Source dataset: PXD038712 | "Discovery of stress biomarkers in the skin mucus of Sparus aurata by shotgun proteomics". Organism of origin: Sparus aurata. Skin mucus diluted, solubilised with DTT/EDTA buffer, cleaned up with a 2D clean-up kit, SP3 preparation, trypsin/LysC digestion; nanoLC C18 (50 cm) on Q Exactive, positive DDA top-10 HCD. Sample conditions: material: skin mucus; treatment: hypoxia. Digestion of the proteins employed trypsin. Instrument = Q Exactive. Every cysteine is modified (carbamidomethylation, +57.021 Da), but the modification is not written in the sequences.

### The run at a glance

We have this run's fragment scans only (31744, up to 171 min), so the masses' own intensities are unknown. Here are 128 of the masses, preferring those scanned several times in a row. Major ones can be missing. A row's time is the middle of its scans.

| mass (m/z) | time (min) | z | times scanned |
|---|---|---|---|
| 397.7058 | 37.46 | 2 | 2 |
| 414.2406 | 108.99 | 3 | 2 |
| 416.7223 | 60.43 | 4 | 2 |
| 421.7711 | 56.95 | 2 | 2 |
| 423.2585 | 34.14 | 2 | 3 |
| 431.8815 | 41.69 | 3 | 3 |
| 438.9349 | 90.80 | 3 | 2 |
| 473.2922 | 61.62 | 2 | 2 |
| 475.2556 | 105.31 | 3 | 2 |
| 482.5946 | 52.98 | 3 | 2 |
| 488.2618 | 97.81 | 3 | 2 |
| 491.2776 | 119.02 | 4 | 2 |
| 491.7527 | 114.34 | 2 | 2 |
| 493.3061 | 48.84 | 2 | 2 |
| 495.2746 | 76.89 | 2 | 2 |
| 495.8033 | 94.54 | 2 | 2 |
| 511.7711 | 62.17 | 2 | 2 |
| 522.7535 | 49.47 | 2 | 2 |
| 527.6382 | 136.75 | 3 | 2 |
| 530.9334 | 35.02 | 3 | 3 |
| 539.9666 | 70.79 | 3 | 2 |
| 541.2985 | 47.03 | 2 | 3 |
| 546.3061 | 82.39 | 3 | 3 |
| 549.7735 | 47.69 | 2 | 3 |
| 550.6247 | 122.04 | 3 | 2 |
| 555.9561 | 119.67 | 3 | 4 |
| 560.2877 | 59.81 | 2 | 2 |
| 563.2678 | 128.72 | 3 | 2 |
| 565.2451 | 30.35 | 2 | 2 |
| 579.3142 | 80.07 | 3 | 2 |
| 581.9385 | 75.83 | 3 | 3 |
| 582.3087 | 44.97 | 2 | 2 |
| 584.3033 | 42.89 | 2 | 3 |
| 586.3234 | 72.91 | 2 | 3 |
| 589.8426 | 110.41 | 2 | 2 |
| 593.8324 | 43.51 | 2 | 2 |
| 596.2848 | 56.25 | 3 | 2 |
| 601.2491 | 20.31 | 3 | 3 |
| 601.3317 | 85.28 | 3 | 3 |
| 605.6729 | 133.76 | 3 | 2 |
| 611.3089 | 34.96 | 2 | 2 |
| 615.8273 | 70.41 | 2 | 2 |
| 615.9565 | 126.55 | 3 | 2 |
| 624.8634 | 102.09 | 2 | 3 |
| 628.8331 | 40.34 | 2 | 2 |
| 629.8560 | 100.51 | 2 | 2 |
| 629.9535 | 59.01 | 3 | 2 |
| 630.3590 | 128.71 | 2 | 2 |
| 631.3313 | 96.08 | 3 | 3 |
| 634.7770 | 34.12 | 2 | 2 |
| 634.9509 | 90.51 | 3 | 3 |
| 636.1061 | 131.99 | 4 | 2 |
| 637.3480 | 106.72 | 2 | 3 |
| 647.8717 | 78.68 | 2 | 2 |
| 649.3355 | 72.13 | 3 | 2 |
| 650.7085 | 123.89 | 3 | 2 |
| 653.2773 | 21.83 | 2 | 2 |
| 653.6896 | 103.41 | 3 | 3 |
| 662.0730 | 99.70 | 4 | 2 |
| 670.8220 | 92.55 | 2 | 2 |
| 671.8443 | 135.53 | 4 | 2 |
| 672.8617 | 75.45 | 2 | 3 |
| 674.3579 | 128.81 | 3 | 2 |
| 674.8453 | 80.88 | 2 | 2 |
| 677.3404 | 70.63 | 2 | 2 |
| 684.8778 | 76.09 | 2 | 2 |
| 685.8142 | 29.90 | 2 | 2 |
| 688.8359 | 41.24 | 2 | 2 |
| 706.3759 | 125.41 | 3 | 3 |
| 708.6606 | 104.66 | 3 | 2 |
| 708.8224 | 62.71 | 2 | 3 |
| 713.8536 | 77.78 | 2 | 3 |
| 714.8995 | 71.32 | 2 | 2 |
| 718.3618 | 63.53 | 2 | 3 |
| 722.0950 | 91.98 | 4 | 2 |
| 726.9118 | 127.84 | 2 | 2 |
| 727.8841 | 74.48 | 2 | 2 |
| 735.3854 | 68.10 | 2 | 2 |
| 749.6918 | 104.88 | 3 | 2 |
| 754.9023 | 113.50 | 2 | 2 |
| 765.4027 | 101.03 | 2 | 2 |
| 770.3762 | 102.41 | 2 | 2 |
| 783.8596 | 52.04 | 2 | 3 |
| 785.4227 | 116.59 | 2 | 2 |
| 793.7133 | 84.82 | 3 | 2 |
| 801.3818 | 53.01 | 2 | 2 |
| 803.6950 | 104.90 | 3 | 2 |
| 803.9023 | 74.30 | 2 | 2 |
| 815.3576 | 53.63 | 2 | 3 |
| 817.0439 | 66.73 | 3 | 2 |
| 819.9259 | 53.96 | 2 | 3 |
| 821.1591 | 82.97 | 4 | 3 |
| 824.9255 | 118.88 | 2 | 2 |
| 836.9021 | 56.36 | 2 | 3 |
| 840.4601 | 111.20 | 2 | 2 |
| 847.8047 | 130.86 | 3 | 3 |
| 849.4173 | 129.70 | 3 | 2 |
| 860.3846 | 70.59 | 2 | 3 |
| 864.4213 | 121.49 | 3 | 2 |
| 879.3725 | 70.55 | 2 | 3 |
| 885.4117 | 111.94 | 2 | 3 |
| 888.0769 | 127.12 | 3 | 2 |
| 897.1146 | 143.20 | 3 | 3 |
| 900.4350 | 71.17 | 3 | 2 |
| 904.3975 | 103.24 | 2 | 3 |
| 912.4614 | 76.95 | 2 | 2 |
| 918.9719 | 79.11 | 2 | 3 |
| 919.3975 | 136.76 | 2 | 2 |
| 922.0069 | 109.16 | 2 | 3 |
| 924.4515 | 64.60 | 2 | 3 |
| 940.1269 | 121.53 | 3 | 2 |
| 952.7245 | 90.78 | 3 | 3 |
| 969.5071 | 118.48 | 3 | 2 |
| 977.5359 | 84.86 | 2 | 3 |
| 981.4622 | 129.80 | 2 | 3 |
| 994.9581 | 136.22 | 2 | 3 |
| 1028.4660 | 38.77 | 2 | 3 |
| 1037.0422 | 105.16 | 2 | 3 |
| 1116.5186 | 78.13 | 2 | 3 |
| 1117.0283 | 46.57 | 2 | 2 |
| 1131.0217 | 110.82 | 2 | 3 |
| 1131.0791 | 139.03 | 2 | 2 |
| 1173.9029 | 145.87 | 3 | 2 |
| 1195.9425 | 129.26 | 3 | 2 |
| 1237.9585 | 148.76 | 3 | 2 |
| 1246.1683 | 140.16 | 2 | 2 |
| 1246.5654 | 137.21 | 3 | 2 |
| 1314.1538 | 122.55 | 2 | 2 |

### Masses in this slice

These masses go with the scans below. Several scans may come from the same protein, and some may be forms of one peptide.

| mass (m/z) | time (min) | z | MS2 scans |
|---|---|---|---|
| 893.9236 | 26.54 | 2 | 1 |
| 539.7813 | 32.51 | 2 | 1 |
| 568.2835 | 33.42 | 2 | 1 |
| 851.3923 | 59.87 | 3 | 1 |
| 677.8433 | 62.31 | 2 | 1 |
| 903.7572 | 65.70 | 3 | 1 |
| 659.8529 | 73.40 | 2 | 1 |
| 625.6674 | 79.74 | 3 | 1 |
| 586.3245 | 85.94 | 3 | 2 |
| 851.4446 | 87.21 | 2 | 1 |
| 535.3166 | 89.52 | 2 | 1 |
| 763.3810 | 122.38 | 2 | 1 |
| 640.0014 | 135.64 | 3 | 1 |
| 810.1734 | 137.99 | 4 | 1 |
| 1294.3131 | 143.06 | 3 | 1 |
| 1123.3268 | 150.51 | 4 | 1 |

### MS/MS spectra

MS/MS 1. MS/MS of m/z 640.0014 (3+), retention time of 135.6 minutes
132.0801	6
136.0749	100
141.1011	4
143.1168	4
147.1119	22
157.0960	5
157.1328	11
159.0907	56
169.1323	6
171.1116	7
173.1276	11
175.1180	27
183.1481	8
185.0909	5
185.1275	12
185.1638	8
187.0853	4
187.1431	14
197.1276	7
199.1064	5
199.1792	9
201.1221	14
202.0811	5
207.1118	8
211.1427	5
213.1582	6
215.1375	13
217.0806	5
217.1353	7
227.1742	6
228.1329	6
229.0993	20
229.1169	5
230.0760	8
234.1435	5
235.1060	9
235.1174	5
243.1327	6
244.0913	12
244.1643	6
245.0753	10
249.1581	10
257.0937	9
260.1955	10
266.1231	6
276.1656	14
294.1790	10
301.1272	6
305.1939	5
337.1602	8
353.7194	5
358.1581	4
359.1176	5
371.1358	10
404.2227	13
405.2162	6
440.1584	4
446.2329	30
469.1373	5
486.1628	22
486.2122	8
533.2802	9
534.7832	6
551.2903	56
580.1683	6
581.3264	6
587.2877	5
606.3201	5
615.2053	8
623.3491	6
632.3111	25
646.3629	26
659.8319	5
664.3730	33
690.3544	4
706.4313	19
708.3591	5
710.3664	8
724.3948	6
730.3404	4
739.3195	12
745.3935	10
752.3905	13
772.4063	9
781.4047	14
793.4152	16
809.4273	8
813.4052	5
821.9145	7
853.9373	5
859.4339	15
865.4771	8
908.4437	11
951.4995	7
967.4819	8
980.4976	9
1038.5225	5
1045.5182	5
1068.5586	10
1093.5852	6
Peak assignments: y1 = 147.1119, y2 = 260.1955, y5 = 581.3264, y6 = 710.3664, y7 = 781.4047, y8 = 967.4819, y9 = 1038.5225, b3 = 266.1231, b4 = 337.1602, b6 = 533.2802, b7 = 646.3629, b8 = 809.4273, b8^2+ = 405.2162, b10 = 951.4995, y16-NH3^2+ = 853.9373, immonium Y = 136.0749, immonium W = 159.0907
Top hit: GHAAPVLYAAWAETGYLK [confident]
From: Transketolase (TKT, A0A671VZ43)

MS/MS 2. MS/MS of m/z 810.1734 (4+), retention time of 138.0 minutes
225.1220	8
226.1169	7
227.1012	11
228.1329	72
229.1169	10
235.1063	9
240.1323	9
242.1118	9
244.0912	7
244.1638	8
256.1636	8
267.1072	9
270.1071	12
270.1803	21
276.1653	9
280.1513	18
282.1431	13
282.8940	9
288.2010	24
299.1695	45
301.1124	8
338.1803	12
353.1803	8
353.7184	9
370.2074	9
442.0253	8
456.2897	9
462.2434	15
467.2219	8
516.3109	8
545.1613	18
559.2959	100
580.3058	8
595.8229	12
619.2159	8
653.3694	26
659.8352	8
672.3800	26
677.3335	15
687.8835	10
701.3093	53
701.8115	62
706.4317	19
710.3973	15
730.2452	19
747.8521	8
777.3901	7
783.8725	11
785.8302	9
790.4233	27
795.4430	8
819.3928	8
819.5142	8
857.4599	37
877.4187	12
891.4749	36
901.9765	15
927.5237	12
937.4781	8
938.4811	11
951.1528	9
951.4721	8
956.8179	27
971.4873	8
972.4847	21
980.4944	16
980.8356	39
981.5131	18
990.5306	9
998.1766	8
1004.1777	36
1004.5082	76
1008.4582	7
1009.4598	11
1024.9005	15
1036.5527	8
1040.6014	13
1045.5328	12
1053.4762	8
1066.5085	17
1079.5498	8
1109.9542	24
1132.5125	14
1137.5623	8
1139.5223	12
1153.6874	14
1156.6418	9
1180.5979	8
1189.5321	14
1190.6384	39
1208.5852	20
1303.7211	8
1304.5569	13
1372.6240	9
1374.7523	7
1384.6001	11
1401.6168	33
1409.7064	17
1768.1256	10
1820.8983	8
Peak assignments: y2 = 288.2010, y4 = 516.3109, y5 = 653.3694, y6 = 790.4233, y7 = 891.4749, y9 = 1190.6384, y9^2+ = 595.8229, y10 = 1303.7211, y11 = 1374.7523, y11^2+ = 687.8835, y15^2+ = 901.9765, y25^3+ = 956.8179, y26^3+ = 980.4944, y27^3+ = 1004.1777, b2 = 228.1329, b3 = 299.1695, b4 = 370.2074, b3-NH3 = 282.1431, b4-NH3 = 353.1803, int AAP = 240.1323, int LAA = 256.1636, y26^3+ isotope = 980.8356, y27^3+ isotope = 1004.5082
Top hit: NLAAPIRPSEEGAEPTTEAIWLTHHVELR [fairly confident]
From: Dynactin subunit 4 (DCTN4, A0A671U0D3)

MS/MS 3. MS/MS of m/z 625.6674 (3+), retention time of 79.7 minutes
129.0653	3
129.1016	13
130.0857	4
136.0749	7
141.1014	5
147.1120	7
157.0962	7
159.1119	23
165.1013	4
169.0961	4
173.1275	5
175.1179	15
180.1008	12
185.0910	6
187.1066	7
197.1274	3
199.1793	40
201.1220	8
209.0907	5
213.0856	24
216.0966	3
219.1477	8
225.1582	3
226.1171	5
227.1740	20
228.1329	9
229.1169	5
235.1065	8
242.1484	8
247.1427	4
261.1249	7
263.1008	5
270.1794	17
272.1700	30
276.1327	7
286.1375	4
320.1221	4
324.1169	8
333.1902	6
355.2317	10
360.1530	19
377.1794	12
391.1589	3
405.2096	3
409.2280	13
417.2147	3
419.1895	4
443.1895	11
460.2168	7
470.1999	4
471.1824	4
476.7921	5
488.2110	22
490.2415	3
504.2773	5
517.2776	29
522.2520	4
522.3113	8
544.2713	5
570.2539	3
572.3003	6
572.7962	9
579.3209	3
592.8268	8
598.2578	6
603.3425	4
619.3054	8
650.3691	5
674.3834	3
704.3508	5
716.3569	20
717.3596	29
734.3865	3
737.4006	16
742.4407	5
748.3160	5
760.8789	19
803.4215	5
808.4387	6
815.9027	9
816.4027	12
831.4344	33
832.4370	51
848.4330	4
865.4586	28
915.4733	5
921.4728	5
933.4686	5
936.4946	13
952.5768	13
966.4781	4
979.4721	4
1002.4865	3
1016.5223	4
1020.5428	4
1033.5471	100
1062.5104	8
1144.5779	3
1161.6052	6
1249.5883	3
Peak assignments: y1 = 175.1179, y2 = 272.1700, y3 = 409.2280, y4 = 522.3113, y5 = 650.3691, y6 = 737.4006, y7 = 808.4387, y8 = 865.4586, y9 = 936.4946, y10 = 1033.5471, y10^2+ = 517.2776, y11 = 1161.6052, y14^2+ = 760.8789, b2 = 227.1740, b3 = 355.2317, y8-NH3 = 848.4330, y10-NH3 = 1016.5223, y11-NH3 = 1144.5779, y11-H2O^2+ = 572.3003, y11-NH3^2+ = 572.7962, y15-H2O^2+ = 815.9027, y15-NH3^2+ = 816.4027, b8-H2O = 921.4728, a2 = 199.1793, int AG = 129.0653, int PA-CO = 141.1014, int PA = 169.0961, int PD-CO = 185.0910, int PD = 213.0856, int SQ = 216.0966, int QP = 226.1171, int DF-CO = 235.1065, int LQ = 242.1484, int DF = 263.1008, int FQ = 276.1327, int PDF = 360.1530, int DFQ = 391.1589, int QPDF = 488.2110
Top hit: LLQPDFQPAGASQLHPR [confident]
From: Dynactin subunit 4 (DCTN4, A0A671U0D3)
Looks chimeric with: VFDGIPPPYDK (2+), giving y1 = 147.1120, b2 = 247.1427, b4 = 419.1895, y4 = 522.2520, y5 = 619.3054, y6 = 716.3569

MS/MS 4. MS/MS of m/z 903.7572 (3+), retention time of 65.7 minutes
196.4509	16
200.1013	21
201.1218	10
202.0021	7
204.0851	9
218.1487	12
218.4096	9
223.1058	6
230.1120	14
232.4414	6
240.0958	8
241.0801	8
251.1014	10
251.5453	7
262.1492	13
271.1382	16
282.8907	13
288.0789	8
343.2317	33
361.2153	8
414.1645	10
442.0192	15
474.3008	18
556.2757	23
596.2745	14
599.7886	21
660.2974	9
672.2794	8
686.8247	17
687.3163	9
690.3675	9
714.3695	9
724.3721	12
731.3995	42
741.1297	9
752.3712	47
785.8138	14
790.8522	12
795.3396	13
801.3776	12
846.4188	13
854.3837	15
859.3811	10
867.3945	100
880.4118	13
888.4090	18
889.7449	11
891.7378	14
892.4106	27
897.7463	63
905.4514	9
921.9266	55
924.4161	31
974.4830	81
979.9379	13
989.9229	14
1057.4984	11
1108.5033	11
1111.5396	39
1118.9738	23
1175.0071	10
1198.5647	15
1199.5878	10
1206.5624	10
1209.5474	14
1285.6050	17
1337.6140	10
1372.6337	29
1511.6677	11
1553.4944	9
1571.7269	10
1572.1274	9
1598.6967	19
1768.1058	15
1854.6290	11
Peak assignments: y2 = 262.1492, y3 = 361.2153, y4 = 474.3008, y6 = 731.3995, y7 = 846.4188, y9 = 974.4830, y10 = 1111.5396, y10^2+ = 556.2757, y11 = 1198.5647, y11^2+ = 599.7886, y12 = 1285.6050, y13 = 1372.6337, y13^2+ = 686.8247, y15^2+ = 801.3776, y18^2+ = 921.9266, y21^2+ = 1057.4984, b4 = 596.2745, b6 = 752.3712, b7 = 867.3945, b8 = 924.4161, b10 = 1108.5033, b11 = 1209.5474, b12 = 1337.6140, b14 = 1511.6677, b15 = 1598.6967, b19^2+ = 989.9229, b22^2+ = 1175.0071, y6-NH3 = 714.3695, b12-H2O^2+ = 660.2974, b15-H2O^2+ = 790.8522, b16-H2O^2+ = 859.3811, a6 = 724.3721, prec-H2O^3+ = 897.7463, int TQ = 230.1120
Top hit: RFYEGVN[+0.9840]GPSTQSSSHAGDQELVSR [confident]
From: Eukaryotic translation elongation factor 1 delta a (guanine nucleotide exchange protein) (eef1da, A0A671VK25)

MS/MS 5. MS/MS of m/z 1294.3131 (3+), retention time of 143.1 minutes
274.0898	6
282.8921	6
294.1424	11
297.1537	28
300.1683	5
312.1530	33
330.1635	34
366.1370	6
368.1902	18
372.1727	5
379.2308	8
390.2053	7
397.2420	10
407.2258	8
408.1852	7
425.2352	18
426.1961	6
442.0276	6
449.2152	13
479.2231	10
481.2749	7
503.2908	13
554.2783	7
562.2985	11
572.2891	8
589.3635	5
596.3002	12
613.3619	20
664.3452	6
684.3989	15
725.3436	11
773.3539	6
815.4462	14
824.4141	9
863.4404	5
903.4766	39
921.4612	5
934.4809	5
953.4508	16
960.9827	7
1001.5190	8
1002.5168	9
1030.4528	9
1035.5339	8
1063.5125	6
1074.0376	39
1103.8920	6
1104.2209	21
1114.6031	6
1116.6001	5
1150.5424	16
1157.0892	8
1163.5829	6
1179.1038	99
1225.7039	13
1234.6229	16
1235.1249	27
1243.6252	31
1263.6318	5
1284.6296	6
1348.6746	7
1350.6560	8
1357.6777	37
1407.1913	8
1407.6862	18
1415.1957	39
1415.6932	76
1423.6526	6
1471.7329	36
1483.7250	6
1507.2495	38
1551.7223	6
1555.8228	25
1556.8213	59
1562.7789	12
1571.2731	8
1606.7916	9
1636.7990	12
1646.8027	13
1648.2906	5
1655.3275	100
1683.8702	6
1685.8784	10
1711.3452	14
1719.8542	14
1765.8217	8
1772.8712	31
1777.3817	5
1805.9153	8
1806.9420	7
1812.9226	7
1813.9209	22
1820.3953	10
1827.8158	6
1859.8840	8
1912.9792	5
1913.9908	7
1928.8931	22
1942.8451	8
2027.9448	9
Peak assignments: y5 = 589.3635, y11 = 1225.7039, y11^2+ = 613.3619, y15^2+ = 903.4766, y16^2+ = 960.9827, y18^2+ = 1074.0376, y20^2+ = 1179.1038, y21^2+ = 1243.6252, y23^2+ = 1357.6777, y24^2+ = 1415.1957, y25^2+ = 1471.7329, y26^2+ = 1507.2495, y27^2+ = 1571.2731, y28^2+ = 1606.7916, y29^2+ = 1655.3275, y30^2+ = 1719.8542, b3 = 330.1635, b5 = 572.2891, b29^2+ = 1646.8027, y21-H2O^2+ = 1234.6229, y21-NH3^2+ = 1235.1249, y23-H2O^2+ = 1348.6746, y27-NH3^2+ = 1562.7789, y30-NH3^2+ = 1711.3452, b3-H2O = 312.1530, b4-H2O = 425.2352, b5-H2O = 554.2783, b9-H2O = 921.4612, b10-NH3 = 1035.5339, b11-NH3 = 1150.5424, b17-H2O = 1813.9209, int PAQ = 297.1537, int PAQA = 368.1902, int EPAQ = 426.1961, int PAQAL = 481.2749, int PAQALD = 596.3002, y24^2+ isotope = 1415.6932
Top hit: EISIEPAQALDEVEPLPEDCYTRPISLPEVTTLR [fairly confident]
From: Dynactin subunit 4 (DCTN4, A0A671U0D3)

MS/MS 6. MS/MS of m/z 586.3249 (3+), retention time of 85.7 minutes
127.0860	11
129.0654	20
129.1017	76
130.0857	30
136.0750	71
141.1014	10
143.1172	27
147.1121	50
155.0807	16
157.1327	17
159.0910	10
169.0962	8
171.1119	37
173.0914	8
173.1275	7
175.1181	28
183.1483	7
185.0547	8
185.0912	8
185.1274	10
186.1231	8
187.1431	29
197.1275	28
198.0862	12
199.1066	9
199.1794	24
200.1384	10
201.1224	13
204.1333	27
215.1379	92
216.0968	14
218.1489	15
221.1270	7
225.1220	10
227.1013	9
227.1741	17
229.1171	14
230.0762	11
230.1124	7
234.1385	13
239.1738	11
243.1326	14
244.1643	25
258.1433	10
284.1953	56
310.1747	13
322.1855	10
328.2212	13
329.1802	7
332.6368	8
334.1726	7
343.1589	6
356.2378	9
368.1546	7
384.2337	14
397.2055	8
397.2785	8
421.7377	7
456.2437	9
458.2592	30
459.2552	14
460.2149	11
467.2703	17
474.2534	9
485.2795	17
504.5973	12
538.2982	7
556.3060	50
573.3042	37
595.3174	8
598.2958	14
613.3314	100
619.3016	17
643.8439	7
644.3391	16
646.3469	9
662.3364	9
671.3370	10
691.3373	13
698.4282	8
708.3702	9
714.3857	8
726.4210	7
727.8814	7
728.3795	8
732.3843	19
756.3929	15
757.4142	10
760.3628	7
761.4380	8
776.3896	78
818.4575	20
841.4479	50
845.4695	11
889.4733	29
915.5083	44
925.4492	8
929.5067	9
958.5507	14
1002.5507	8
Peak assignments: y1 = 147.1121, y2 = 218.1489, y7 = 761.4380, y8 = 818.4575, y9 = 915.5083, y9^2+ = 458.2592, b3 = 384.2337, b4 = 485.2795, b6 = 726.4210, b7 = 841.4479, y1-H2O = 129.1017, y1-NH3 = 130.0857, y2-H2O = 200.1384, y2-NH3 = 201.1224, y3-H2O = 329.1802, b4-H2O = 467.2703, b4-H2O^2+ = 234.1385, a3 = 356.2378, a6 = 698.4282, int TLL = 328.2212, int PGST = 343.1589, int PGSTL = 456.2437
Top hit: RNITQLDPGSTLLEAK as its M+1 isotope [confident]
From: Fas (TNFRSF6) associated factor 1 (FAF1, A0A671VZL1)

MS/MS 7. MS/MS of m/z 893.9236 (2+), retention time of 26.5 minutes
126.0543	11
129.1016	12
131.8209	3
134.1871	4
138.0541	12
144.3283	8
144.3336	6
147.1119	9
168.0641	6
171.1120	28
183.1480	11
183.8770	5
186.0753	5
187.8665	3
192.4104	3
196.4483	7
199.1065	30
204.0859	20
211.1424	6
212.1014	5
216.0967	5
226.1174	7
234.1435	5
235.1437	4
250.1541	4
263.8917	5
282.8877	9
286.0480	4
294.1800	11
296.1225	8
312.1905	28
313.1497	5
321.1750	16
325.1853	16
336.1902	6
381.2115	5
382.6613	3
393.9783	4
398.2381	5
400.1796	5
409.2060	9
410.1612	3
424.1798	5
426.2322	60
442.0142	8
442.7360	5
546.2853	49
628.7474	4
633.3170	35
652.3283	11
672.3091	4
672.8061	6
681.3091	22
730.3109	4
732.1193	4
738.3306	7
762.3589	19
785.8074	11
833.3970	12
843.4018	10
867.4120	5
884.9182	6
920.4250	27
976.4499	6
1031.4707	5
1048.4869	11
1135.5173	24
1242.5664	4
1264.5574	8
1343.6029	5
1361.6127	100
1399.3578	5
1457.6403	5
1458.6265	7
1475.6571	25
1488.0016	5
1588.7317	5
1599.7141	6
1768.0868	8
Peak assignments: y1 = 147.1119, y2 = 234.1435, y3 = 321.1750, y5 = 546.2853, y6 = 633.3170, y7 = 762.3589, y8 = 833.3970, y9 = 920.4250, y10 = 1048.4869, y11 = 1135.5173, y12 = 1264.5574, y13 = 1361.6127, y13^2+ = 681.3091, y14 = 1475.6571, y14^2+ = 738.3306, y15 = 1588.7317, y16^2+ = 843.4018, b2 = 199.1065, b3 = 312.1905, b4 = 426.2322, b6 = 652.3283, b8 = 867.4120, y1-H2O = 129.1016, y13-H2O = 1343.6029, y13-H2O^2+ = 672.3091, y14-H2O = 1457.6403, y14-NH3 = 1458.6265, b3-H2O = 294.1800, b4-NH3 = 409.2060, a2 = 171.1120, a4 = 398.2381, prec-H2O^2+ = 884.9182, int PI-CO = 183.1480, int PI = 211.1424, int NP = 212.1014, int SQ = 216.0967, int PQ = 226.1174, int SPQ = 313.1497, int PIN = 325.1853, int SPQS = 400.1796, y13-H2O^2+ isotope = 672.8061
Top hit: TPINPESQSAESPQSSK [confident]
From: Poly [ADP-ribose] polymerase (parp4, A0A671Z2W0)

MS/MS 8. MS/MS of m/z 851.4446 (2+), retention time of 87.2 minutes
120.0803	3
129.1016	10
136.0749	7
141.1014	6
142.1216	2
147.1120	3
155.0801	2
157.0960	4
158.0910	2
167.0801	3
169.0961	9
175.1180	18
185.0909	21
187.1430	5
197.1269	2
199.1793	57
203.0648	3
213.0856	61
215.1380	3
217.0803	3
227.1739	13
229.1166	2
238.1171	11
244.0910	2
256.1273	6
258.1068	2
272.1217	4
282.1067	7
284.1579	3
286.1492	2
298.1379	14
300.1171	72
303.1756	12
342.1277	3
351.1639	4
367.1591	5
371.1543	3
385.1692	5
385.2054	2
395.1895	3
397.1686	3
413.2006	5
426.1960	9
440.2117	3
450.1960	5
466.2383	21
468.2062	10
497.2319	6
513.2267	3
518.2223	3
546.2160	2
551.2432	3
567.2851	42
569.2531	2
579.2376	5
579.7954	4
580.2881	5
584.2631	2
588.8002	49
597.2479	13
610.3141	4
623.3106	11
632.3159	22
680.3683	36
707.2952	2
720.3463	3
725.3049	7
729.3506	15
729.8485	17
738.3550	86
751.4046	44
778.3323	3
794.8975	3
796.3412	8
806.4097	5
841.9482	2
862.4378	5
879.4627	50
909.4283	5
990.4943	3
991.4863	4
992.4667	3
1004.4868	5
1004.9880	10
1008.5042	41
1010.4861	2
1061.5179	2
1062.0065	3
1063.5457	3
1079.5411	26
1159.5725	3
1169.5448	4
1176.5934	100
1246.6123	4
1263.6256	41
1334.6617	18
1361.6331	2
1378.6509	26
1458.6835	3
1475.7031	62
Peak assignments: y1 = 175.1180, y2 = 303.1756, y3 = 466.2383, y4 = 567.2851, y5 = 680.3683, y6 = 751.4046, y7 = 879.4627, y8 = 1008.5042, y9 = 1079.5411, y10 = 1176.5934, y10^2+ = 588.8002, y11 = 1263.6256, y11^2+ = 632.3159, y12 = 1378.6509, y13 = 1475.7031, y13^2+ = 738.3550, y14^2+ = 794.8975, b2 = 227.1739, y1-NH3 = 158.0910, y2-NH3 = 286.1492, y7-NH3 = 862.4378, y8-H2O = 990.4943, y8-NH3 = 991.4863, y10-NH3 = 1159.5725, y10-H2O^2+ = 579.7954, y10-NH3^2+ = 580.2881, y11-H2O^2+ = 623.3106, y12-NH3 = 1361.6331, y13-NH3 = 1458.6835, y13-H2O^2+ = 729.3506, y13-NH3^2+ = 729.8485, a2 = 199.1793, int PA-CO = 141.1014, int SP-CO = 157.0960, int SP-H2O = 167.0801, int PA = 169.0961, int SP = 185.0909, int LT-CO = 187.1430, int LT-H2O = 197.1269, int DS = 203.0648, int PD = 213.0856, int LT = 215.1380, int SPA-H2O = 238.1171, int SPA = 256.1273, int EQ = 258.1068, int PDS-H2O = 282.1067, int PAE = 298.1379, int PDS = 300.1171, int DSPA = 371.1543, int SPAE = 385.1692, int PDSP = 397.1686, int IPDS = 413.2006, int PAEQ = 426.1960, int PDSPA = 468.2062, int PAEQA = 497.2319, int PDSPAE = 597.2479, int PAEQAL = 610.3141, immonium Y = 136.0749
Top hit: LIPDSPAEQALTYQR [confident]
From: Glutathione S-transferase rho (LOC115578778, A0A671U4W1)

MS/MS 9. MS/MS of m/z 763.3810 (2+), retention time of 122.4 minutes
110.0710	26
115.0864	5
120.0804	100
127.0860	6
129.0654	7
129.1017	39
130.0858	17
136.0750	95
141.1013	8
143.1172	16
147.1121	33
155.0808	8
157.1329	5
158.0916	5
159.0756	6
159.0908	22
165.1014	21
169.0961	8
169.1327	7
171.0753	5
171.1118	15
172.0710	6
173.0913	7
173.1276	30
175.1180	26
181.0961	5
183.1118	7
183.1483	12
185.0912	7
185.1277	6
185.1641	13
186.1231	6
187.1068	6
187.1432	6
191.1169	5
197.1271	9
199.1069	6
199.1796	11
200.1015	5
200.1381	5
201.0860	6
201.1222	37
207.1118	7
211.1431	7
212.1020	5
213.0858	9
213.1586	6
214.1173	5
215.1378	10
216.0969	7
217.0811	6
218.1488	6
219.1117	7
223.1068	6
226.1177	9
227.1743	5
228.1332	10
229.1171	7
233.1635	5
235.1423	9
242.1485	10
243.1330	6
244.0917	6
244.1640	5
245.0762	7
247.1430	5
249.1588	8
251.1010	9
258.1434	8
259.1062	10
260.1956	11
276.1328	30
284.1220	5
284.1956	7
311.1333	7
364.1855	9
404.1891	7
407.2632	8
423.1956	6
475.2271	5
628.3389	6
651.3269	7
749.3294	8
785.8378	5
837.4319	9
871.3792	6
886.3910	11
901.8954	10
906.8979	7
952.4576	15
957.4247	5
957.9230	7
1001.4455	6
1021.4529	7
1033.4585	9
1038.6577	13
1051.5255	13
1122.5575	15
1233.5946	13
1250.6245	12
Peak assignments: y1 = 147.1121, y2 = 260.1956, y3 = 407.2632, y5 = 651.3269, y7 = 837.4319, y8 = 952.4576, y9 = 1051.5255, y10 = 1122.5575, y11 = 1250.6245, b2 = 276.1328, b3 = 404.1891, b4 = 475.2271, y1-H2O = 129.1017, y1-NH3 = 130.0858, y11-NH3 = 1233.5946, b2-NH3 = 259.1062, immonium F = 120.0804
Top hit: FQQAVDSVEDFLK [confident]
From: Cytokine-like nuclear factor N-PAC (GLYR1, A0A671UST6)

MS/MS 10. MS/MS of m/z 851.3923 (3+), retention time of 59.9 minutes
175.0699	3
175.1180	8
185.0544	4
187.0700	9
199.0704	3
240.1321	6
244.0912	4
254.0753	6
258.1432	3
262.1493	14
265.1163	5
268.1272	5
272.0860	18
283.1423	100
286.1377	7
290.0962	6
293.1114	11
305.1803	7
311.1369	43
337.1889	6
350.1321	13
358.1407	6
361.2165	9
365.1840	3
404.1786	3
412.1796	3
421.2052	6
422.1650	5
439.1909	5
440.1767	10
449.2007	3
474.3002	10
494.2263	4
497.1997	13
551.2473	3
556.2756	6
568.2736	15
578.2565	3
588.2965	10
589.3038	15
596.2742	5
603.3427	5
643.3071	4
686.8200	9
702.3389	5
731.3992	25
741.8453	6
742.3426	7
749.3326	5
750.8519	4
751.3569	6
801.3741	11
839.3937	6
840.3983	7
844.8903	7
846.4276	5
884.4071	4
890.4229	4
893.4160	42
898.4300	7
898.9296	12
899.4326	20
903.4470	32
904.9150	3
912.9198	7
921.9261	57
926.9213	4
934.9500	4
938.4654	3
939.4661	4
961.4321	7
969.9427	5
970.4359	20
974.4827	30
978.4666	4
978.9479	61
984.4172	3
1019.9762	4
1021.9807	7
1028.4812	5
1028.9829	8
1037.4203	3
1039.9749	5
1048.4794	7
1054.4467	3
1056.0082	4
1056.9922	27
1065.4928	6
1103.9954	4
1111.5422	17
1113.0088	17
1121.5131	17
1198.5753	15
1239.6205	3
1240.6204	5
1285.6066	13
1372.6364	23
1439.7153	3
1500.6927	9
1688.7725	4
Against scan 4, this peptide measures about 157.09 Da lighter. Recurring here: that scan's y10, y10^2+, y11, y12, y13, y13^2+, y15^2+ and y18^2+. Shifted by that mass, divided by the ion's charge: scan 4's y21^2+ to 978.9479 (y19^2+ here).
Peak assignments: y1 = 175.1180, y2 = 262.1493, y3 = 361.2165, y4 = 474.3002, y5 = 603.3427, y6 = 731.3992, y7 = 846.4276, y8 = 903.4470, y9 = 974.4827, y10 = 1111.5422, y10^2+ = 556.2756, y11 = 1198.5753, y12 = 1285.6066, y12^2+ = 643.3071, y13 = 1372.6364, y13^2+ = 686.8200, y14 = 1500.6927, y14^2+ = 750.8519, y15^2+ = 801.3741, y16 = 1688.7725, y16^2+ = 844.8903, y17^2+ = 893.4160, y18^2+ = 921.9261, y19^2+ = 978.9479, y20^2+ = 1028.4812, y21^2+ = 1056.9922, y22^2+ = 1121.5131, b2 = 311.1369, b3 = 440.1767, b4 = 497.1997, y14-H2O^2+ = 741.8453, y14-NH3^2+ = 742.3426, y17-H2O^2+ = 884.4071, y18-H2O^2+ = 912.9198, y19-H2O^2+ = 969.9427, y19-NH3^2+ = 970.4359, y20-NH3^2+ = 1019.9762, y21-NH3^2+ = 1048.4794, y22-NH3^2+ = 1113.0088, b3-H2O = 422.1650, b5-H2O = 578.2565, a2 = 283.1423, a3 = 412.1796, int SS = 175.0699, int EG = 187.0700, int DQ = 244.0912, int YE-CO = 265.1163, int EGV-H2O = 268.1272, int EGV = 286.1377, int YE = 293.1114, int YEG = 350.1321, int YEGV = 449.2007, y14^2+ isotope = 751.3569, y20^2+ isotope = 1028.9829
Top hit: FYEGVNGPSTQSSSHAGDQELVSR [confident]
From: Eukaryotic translation elongation factor 1 delta a (guanine nucleotide exchange protein) (eef1da, A0A671VK25)
Looks chimeric with: DSSMSSSAPMEAQTTVVHNPADGTK (3+), giving b3 = 290.0962, y3 = 305.1803, y6 = 588.2965, y7 = 702.3389, y8 = 839.3937, y9 = 938.4654, y12 = 1239.6205

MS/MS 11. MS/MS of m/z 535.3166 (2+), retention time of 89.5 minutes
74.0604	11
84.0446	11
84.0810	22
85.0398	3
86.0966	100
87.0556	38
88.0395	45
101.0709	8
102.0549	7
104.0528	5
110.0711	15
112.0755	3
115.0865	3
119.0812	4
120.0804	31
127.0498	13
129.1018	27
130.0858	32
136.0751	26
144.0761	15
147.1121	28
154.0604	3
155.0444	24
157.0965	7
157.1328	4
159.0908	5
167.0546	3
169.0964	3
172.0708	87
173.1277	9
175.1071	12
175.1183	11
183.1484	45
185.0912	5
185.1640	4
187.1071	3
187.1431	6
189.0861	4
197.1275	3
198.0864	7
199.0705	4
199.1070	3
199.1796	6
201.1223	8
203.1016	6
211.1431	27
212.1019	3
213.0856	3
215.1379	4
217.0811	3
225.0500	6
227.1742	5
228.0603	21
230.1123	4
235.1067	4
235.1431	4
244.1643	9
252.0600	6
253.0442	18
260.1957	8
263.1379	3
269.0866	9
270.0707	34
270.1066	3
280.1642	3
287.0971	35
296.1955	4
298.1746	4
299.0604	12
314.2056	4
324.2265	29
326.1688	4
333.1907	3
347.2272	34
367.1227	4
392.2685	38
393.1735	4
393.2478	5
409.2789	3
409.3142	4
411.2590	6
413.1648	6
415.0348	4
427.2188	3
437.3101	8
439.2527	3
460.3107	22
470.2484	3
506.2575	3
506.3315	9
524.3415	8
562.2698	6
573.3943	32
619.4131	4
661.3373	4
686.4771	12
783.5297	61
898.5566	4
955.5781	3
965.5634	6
Peak assignments: y1 = 147.1121, y2 = 260.1957, y3 = 347.2272, y4 = 460.3107, y5 = 573.3943, y6 = 686.4771, y7 = 783.5297, y7^2+ = 392.2685, y8 = 898.5566, y9 = 955.5781, b2 = 172.0708, b3 = 287.0971, y1-H2O = 129.1018, y1-NH3 = 130.0858, b2-H2O = 154.0604, b2-NH3 = 155.0444, b3-H2O = 269.0866, b3-NH3 = 270.0707, b4-NH3 = 367.1227, a1 = 87.0556, a2 = 144.0761, int IS-CO = 173.1277, int PI-CO = 183.1484, int DP-CO = 185.0912, int IL-CO = 199.1796, int IS = 201.1223, int PI = 211.1431, int DP = 213.0856, int IL = 227.1742, int GDP = 270.1066, int LIS-H2O = 296.1955, int LIS = 314.2056, int PIL = 324.2265, int DPI = 326.1688, int PILI = 437.3101, int DPIL = 439.2527, int PILIS = 524.3415, immonium K-NH3 = 84.0810, immonium L/I = 86.0966, immonium D = 88.0395
Top hit: NGDPILISLK [confident]
From: Coronin (CORO1C, A0A671X2Y6)

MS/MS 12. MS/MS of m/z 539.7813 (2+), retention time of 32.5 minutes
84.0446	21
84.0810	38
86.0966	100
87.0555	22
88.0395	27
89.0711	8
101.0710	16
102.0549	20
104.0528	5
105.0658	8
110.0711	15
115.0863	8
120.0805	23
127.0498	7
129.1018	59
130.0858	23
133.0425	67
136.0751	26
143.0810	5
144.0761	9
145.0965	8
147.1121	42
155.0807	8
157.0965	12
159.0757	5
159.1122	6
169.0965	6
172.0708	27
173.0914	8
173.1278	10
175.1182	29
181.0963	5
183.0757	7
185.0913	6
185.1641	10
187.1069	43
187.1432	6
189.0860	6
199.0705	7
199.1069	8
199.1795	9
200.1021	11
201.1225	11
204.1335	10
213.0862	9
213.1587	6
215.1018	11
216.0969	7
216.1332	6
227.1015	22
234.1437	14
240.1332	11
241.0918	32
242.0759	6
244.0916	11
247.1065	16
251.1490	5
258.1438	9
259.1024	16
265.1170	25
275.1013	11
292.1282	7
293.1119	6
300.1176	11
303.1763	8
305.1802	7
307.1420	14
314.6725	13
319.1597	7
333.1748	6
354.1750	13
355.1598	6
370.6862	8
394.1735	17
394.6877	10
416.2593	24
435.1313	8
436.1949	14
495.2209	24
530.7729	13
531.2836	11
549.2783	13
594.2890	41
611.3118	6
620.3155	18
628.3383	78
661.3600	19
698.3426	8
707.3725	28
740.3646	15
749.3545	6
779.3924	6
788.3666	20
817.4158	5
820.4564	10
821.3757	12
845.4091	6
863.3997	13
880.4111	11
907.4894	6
Peak assignments: y1 = 147.1121, y2 = 307.1420, y3 = 394.1735, y4 = 495.2209, y5 = 594.2890, y6 = 707.3725, y7 = 820.4564, y8 = 907.4894, b2 = 172.0708, b3 = 259.1024, y1-H2O = 129.1018, y1-NH3 = 130.0858, b3-H2O = 241.0918, b3-NH3 = 242.0759, b4-H2O = 354.1750, b4-NH3 = 355.1598, a1 = 87.0555, a2 = 144.0761, prec-H2O^2+ = 530.7729, int GSL-H2O = 240.1332, int GSL = 258.1438, immonium K-NH3 = 84.0810, immonium L/I = 86.0966, immonium C(cam) = 133.0425
Top hit: NGSLIVTSCK [confident]
From: Coronin (CORO1C, A0A671X2Y6)
Looks chimeric with: EYCPDIQR (2+), giving y1 = 175.1182, b2 = 293.1119, y2 = 303.1763, y3 = 416.2593, y4 = 531.2836, y5 = 628.3383, y6 = 788.3666

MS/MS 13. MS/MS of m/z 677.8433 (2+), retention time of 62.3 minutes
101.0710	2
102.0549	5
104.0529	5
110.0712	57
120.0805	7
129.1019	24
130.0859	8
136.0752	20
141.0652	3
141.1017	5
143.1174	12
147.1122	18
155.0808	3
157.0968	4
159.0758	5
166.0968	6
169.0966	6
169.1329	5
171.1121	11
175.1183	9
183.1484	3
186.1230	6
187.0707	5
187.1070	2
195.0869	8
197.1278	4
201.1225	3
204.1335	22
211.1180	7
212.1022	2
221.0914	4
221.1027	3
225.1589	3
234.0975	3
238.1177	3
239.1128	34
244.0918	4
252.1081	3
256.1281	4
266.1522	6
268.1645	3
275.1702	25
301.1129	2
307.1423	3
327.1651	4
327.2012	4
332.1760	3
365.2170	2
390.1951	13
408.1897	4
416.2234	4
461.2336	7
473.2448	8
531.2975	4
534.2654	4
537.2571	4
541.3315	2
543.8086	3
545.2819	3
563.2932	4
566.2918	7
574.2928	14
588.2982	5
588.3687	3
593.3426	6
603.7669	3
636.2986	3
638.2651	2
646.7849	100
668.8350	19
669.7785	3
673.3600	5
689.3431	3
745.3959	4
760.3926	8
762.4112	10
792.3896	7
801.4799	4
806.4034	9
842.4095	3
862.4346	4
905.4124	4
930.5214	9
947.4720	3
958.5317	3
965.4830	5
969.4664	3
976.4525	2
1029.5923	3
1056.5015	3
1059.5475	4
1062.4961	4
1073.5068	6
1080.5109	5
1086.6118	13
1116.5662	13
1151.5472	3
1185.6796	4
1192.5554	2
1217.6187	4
Peak assignments: y1 = 147.1122, y2 = 204.1335, y3 = 275.1702, y4 = 390.1951, y5 = 461.2336, y8 = 792.3896, y11 = 1059.5475, y12 = 1116.5662, y13 = 1217.6187, b2 = 239.1128, b6 = 563.2932, b10 = 965.4830, b11 = 1080.5109, b12 = 1151.5472, y1-H2O = 129.1019, y1-NH3 = 130.0859, y2-H2O = 186.1230, y2-NH3 = 187.1070, b2-H2O = 221.1027, b6-H2O = 545.2819, b8-H2O = 745.3959, b10-H2O = 947.4720, b11-H2O = 1062.4961, a2 = 211.1180, prec-H2O^2+ = 668.8350, int GPG = 212.1022, int TGP-H2O = 238.1177, int N[+0.9840]AG = 244.0918, int TGP = 256.1281, int PGI = 268.1645, immonium M = 104.0529, immonium H = 110.0712
Top hit: HTGPGILSMAN[+0.9840]AGK [confident]
From: Peptidyl-prolyl cis-trans isomerase (LOC115592637, A0A671YP63)

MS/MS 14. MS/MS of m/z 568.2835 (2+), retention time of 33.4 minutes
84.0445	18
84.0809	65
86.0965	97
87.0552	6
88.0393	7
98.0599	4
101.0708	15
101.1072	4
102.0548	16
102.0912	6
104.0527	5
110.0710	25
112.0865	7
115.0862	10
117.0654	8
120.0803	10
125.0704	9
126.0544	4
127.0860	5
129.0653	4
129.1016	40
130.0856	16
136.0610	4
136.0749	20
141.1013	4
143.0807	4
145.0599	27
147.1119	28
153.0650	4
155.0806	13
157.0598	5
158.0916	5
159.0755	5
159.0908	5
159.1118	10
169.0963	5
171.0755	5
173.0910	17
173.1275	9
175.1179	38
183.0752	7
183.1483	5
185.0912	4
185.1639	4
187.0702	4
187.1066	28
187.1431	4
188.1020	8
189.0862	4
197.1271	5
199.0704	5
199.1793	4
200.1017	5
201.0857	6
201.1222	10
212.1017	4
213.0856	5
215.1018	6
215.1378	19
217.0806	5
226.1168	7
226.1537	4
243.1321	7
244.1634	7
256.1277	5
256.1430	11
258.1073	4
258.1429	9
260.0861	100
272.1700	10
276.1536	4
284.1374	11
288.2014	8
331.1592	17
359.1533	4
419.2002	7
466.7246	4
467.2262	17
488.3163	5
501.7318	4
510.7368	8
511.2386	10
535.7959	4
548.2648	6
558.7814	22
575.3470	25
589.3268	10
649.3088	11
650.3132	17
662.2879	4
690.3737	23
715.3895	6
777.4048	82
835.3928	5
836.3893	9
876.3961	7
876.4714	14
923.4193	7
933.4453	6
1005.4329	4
Peak assignments: y1 = 175.1179, y2 = 288.2014, y4 = 488.3163, y5 = 575.3470, y6 = 690.3737, y7 = 777.4048, y8 = 876.4714, b2 = 145.0599, b3 = 260.0861, b4 = 359.1533, y1-NH3 = 158.0916, a2 = 117.0654, a4 = 331.1592, immonium L/I = 86.0965, immonium D = 88.0393, immonium R-NH3 = 112.0865
Top hit: SGDVSDSTVLR [confident]
From: Fas (TNFRSF6) associated factor 1 (FAF1, A0A671VZL1)

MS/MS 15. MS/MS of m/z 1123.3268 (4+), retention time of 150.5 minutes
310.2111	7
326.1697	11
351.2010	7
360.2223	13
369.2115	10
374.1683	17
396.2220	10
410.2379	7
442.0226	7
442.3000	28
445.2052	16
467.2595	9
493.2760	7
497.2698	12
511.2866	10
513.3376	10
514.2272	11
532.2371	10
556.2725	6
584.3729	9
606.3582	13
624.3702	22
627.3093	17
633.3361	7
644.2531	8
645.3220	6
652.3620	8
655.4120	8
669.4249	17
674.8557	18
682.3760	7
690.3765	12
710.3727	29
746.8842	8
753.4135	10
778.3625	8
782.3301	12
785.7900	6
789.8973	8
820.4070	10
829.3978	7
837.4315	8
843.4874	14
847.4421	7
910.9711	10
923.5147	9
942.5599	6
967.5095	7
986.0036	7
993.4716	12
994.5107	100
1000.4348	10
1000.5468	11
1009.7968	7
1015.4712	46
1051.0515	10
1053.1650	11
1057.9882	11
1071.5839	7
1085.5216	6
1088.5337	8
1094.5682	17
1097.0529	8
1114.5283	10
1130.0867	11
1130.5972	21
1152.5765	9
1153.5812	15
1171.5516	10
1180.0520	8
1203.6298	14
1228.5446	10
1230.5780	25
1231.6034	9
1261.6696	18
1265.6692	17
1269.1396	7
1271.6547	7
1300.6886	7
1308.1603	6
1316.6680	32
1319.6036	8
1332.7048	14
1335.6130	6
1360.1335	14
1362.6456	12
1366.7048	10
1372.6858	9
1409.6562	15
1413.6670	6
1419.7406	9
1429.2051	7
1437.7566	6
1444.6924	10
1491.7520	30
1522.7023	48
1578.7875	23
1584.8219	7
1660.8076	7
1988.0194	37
Peak assignments: no ion series assigned
Top hit: unassigned

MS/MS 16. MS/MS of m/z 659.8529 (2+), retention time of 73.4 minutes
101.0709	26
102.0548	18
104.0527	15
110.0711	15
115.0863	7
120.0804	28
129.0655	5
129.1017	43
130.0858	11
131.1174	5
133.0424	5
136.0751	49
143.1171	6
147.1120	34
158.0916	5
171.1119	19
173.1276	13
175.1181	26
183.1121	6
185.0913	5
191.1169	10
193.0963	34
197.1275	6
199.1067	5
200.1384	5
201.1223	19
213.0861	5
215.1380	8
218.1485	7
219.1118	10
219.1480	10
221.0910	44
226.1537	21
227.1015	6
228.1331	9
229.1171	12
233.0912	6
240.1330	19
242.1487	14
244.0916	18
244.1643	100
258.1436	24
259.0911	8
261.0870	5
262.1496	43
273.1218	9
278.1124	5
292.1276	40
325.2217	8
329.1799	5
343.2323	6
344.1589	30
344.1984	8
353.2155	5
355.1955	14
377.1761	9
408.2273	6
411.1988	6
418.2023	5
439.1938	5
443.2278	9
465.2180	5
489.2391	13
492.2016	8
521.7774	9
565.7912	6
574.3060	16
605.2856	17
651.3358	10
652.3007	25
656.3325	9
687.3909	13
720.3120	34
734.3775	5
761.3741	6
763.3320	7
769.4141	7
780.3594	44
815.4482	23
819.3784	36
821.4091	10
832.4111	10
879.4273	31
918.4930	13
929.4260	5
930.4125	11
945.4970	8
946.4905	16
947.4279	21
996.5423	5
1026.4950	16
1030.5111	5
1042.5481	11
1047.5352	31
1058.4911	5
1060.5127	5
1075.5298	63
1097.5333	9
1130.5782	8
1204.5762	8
Peak assignments: y1 = 147.1120, y2 = 244.1643, b5 = 574.3060, b6 = 687.3909, b6^2+ = 344.1984, b7 = 815.4482, b7^2+ = 408.2273, b8 = 946.4905, b9 = 1075.5298, y1-H2O = 129.1017, y1-NH3 = 130.0858, y2-H2O = 226.1537, y3-H2O = 355.1955, a8 = 918.4930, a9 = 1047.5352, prec-NH3^2+ = 651.3358, immonium Q = 101.0709, immonium E = 102.0548, immonium M = 104.0527, immonium F = 120.0804
Top hit: RGVFNIQMEPK [confident]
From: Eukaryotic translation initiation factor 2 subunit 1 (EIF2S1, A0A671U9T7)

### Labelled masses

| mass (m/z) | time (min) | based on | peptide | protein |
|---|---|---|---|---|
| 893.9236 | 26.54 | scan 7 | TPINPESQSAESPQSSK | parp4 |
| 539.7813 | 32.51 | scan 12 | NGSLIVTSCK | CORO1C |
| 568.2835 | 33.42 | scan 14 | SGDVSDSTVLR | FAF1 |
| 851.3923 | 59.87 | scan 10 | FYEGVNGPSTQSSSHAGDQELVSR | eef1da |
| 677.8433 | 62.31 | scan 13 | HTGPGILSMAN[+0.9840]AGK | Peptidyl-prolyl cis-trans isomerase (A0A671YP63) |
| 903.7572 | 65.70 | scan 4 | RFYEGVN[+0.9840]GPSTQSSSHAGDQELVSR | eef1da |
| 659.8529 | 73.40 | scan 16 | RGVFNIQMEPK | EIF2S1 |
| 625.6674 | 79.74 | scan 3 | LLQPDFQPAGASQLHPR | DCTN4 |
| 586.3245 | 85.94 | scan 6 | RNITQLDPGSTLLEAK as its M+1 isotope | FAF1 |
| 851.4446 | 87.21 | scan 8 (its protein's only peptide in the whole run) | LIPDSPAEQALTYQR | Glutathione S-transferase rho (A0A671U4W1) (rests on one peptide) |
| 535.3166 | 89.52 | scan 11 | NGDPILISLK | CORO1C |
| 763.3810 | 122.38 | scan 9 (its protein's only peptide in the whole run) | FQQAVDSVEDFLK | GLYR1 (rests on one peptide) |
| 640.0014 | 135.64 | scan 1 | GHAAPVLYAAWAETGYLK | TKT |
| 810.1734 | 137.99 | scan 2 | NLAAPIRPSEEGAEPTTEAIWLTHHVELR | DCTN4 |
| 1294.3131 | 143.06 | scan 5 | EISIEPAQALDEVEPLPEDCYTRPISLPEVTTLR | DCTN4 |
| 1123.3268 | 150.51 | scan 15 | unknown | - |

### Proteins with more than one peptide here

- Scans 2, 3 and 5: 3 peptides of Dynactin subunit 4 (DCTN4, A0A671U0D3). These scans cover residues 220-253, 256-272 and 435-463 of its 469 residues.
- Scans 4 and 10: 2 peptides of Eukaryotic translation elongation factor 1 delta a (guanine nucleotide exchange protein) (eef1da, A0A671VK25). These scans cover residues 227-251 of its 437 residues.
- Scans 6 and 14: 2 peptides of Fas (TNFRSF6) associated factor 1 (FAF1, A0A671VZL1). These scans cover residues 172-182 and 645-660 of its 673 residues.
- Scans 11 and 12: 2 peptides of Coronin (CORO1C, A0A671X2Y6). These scans cover residues 886-895 and 1083-1092 of its 1174 residues.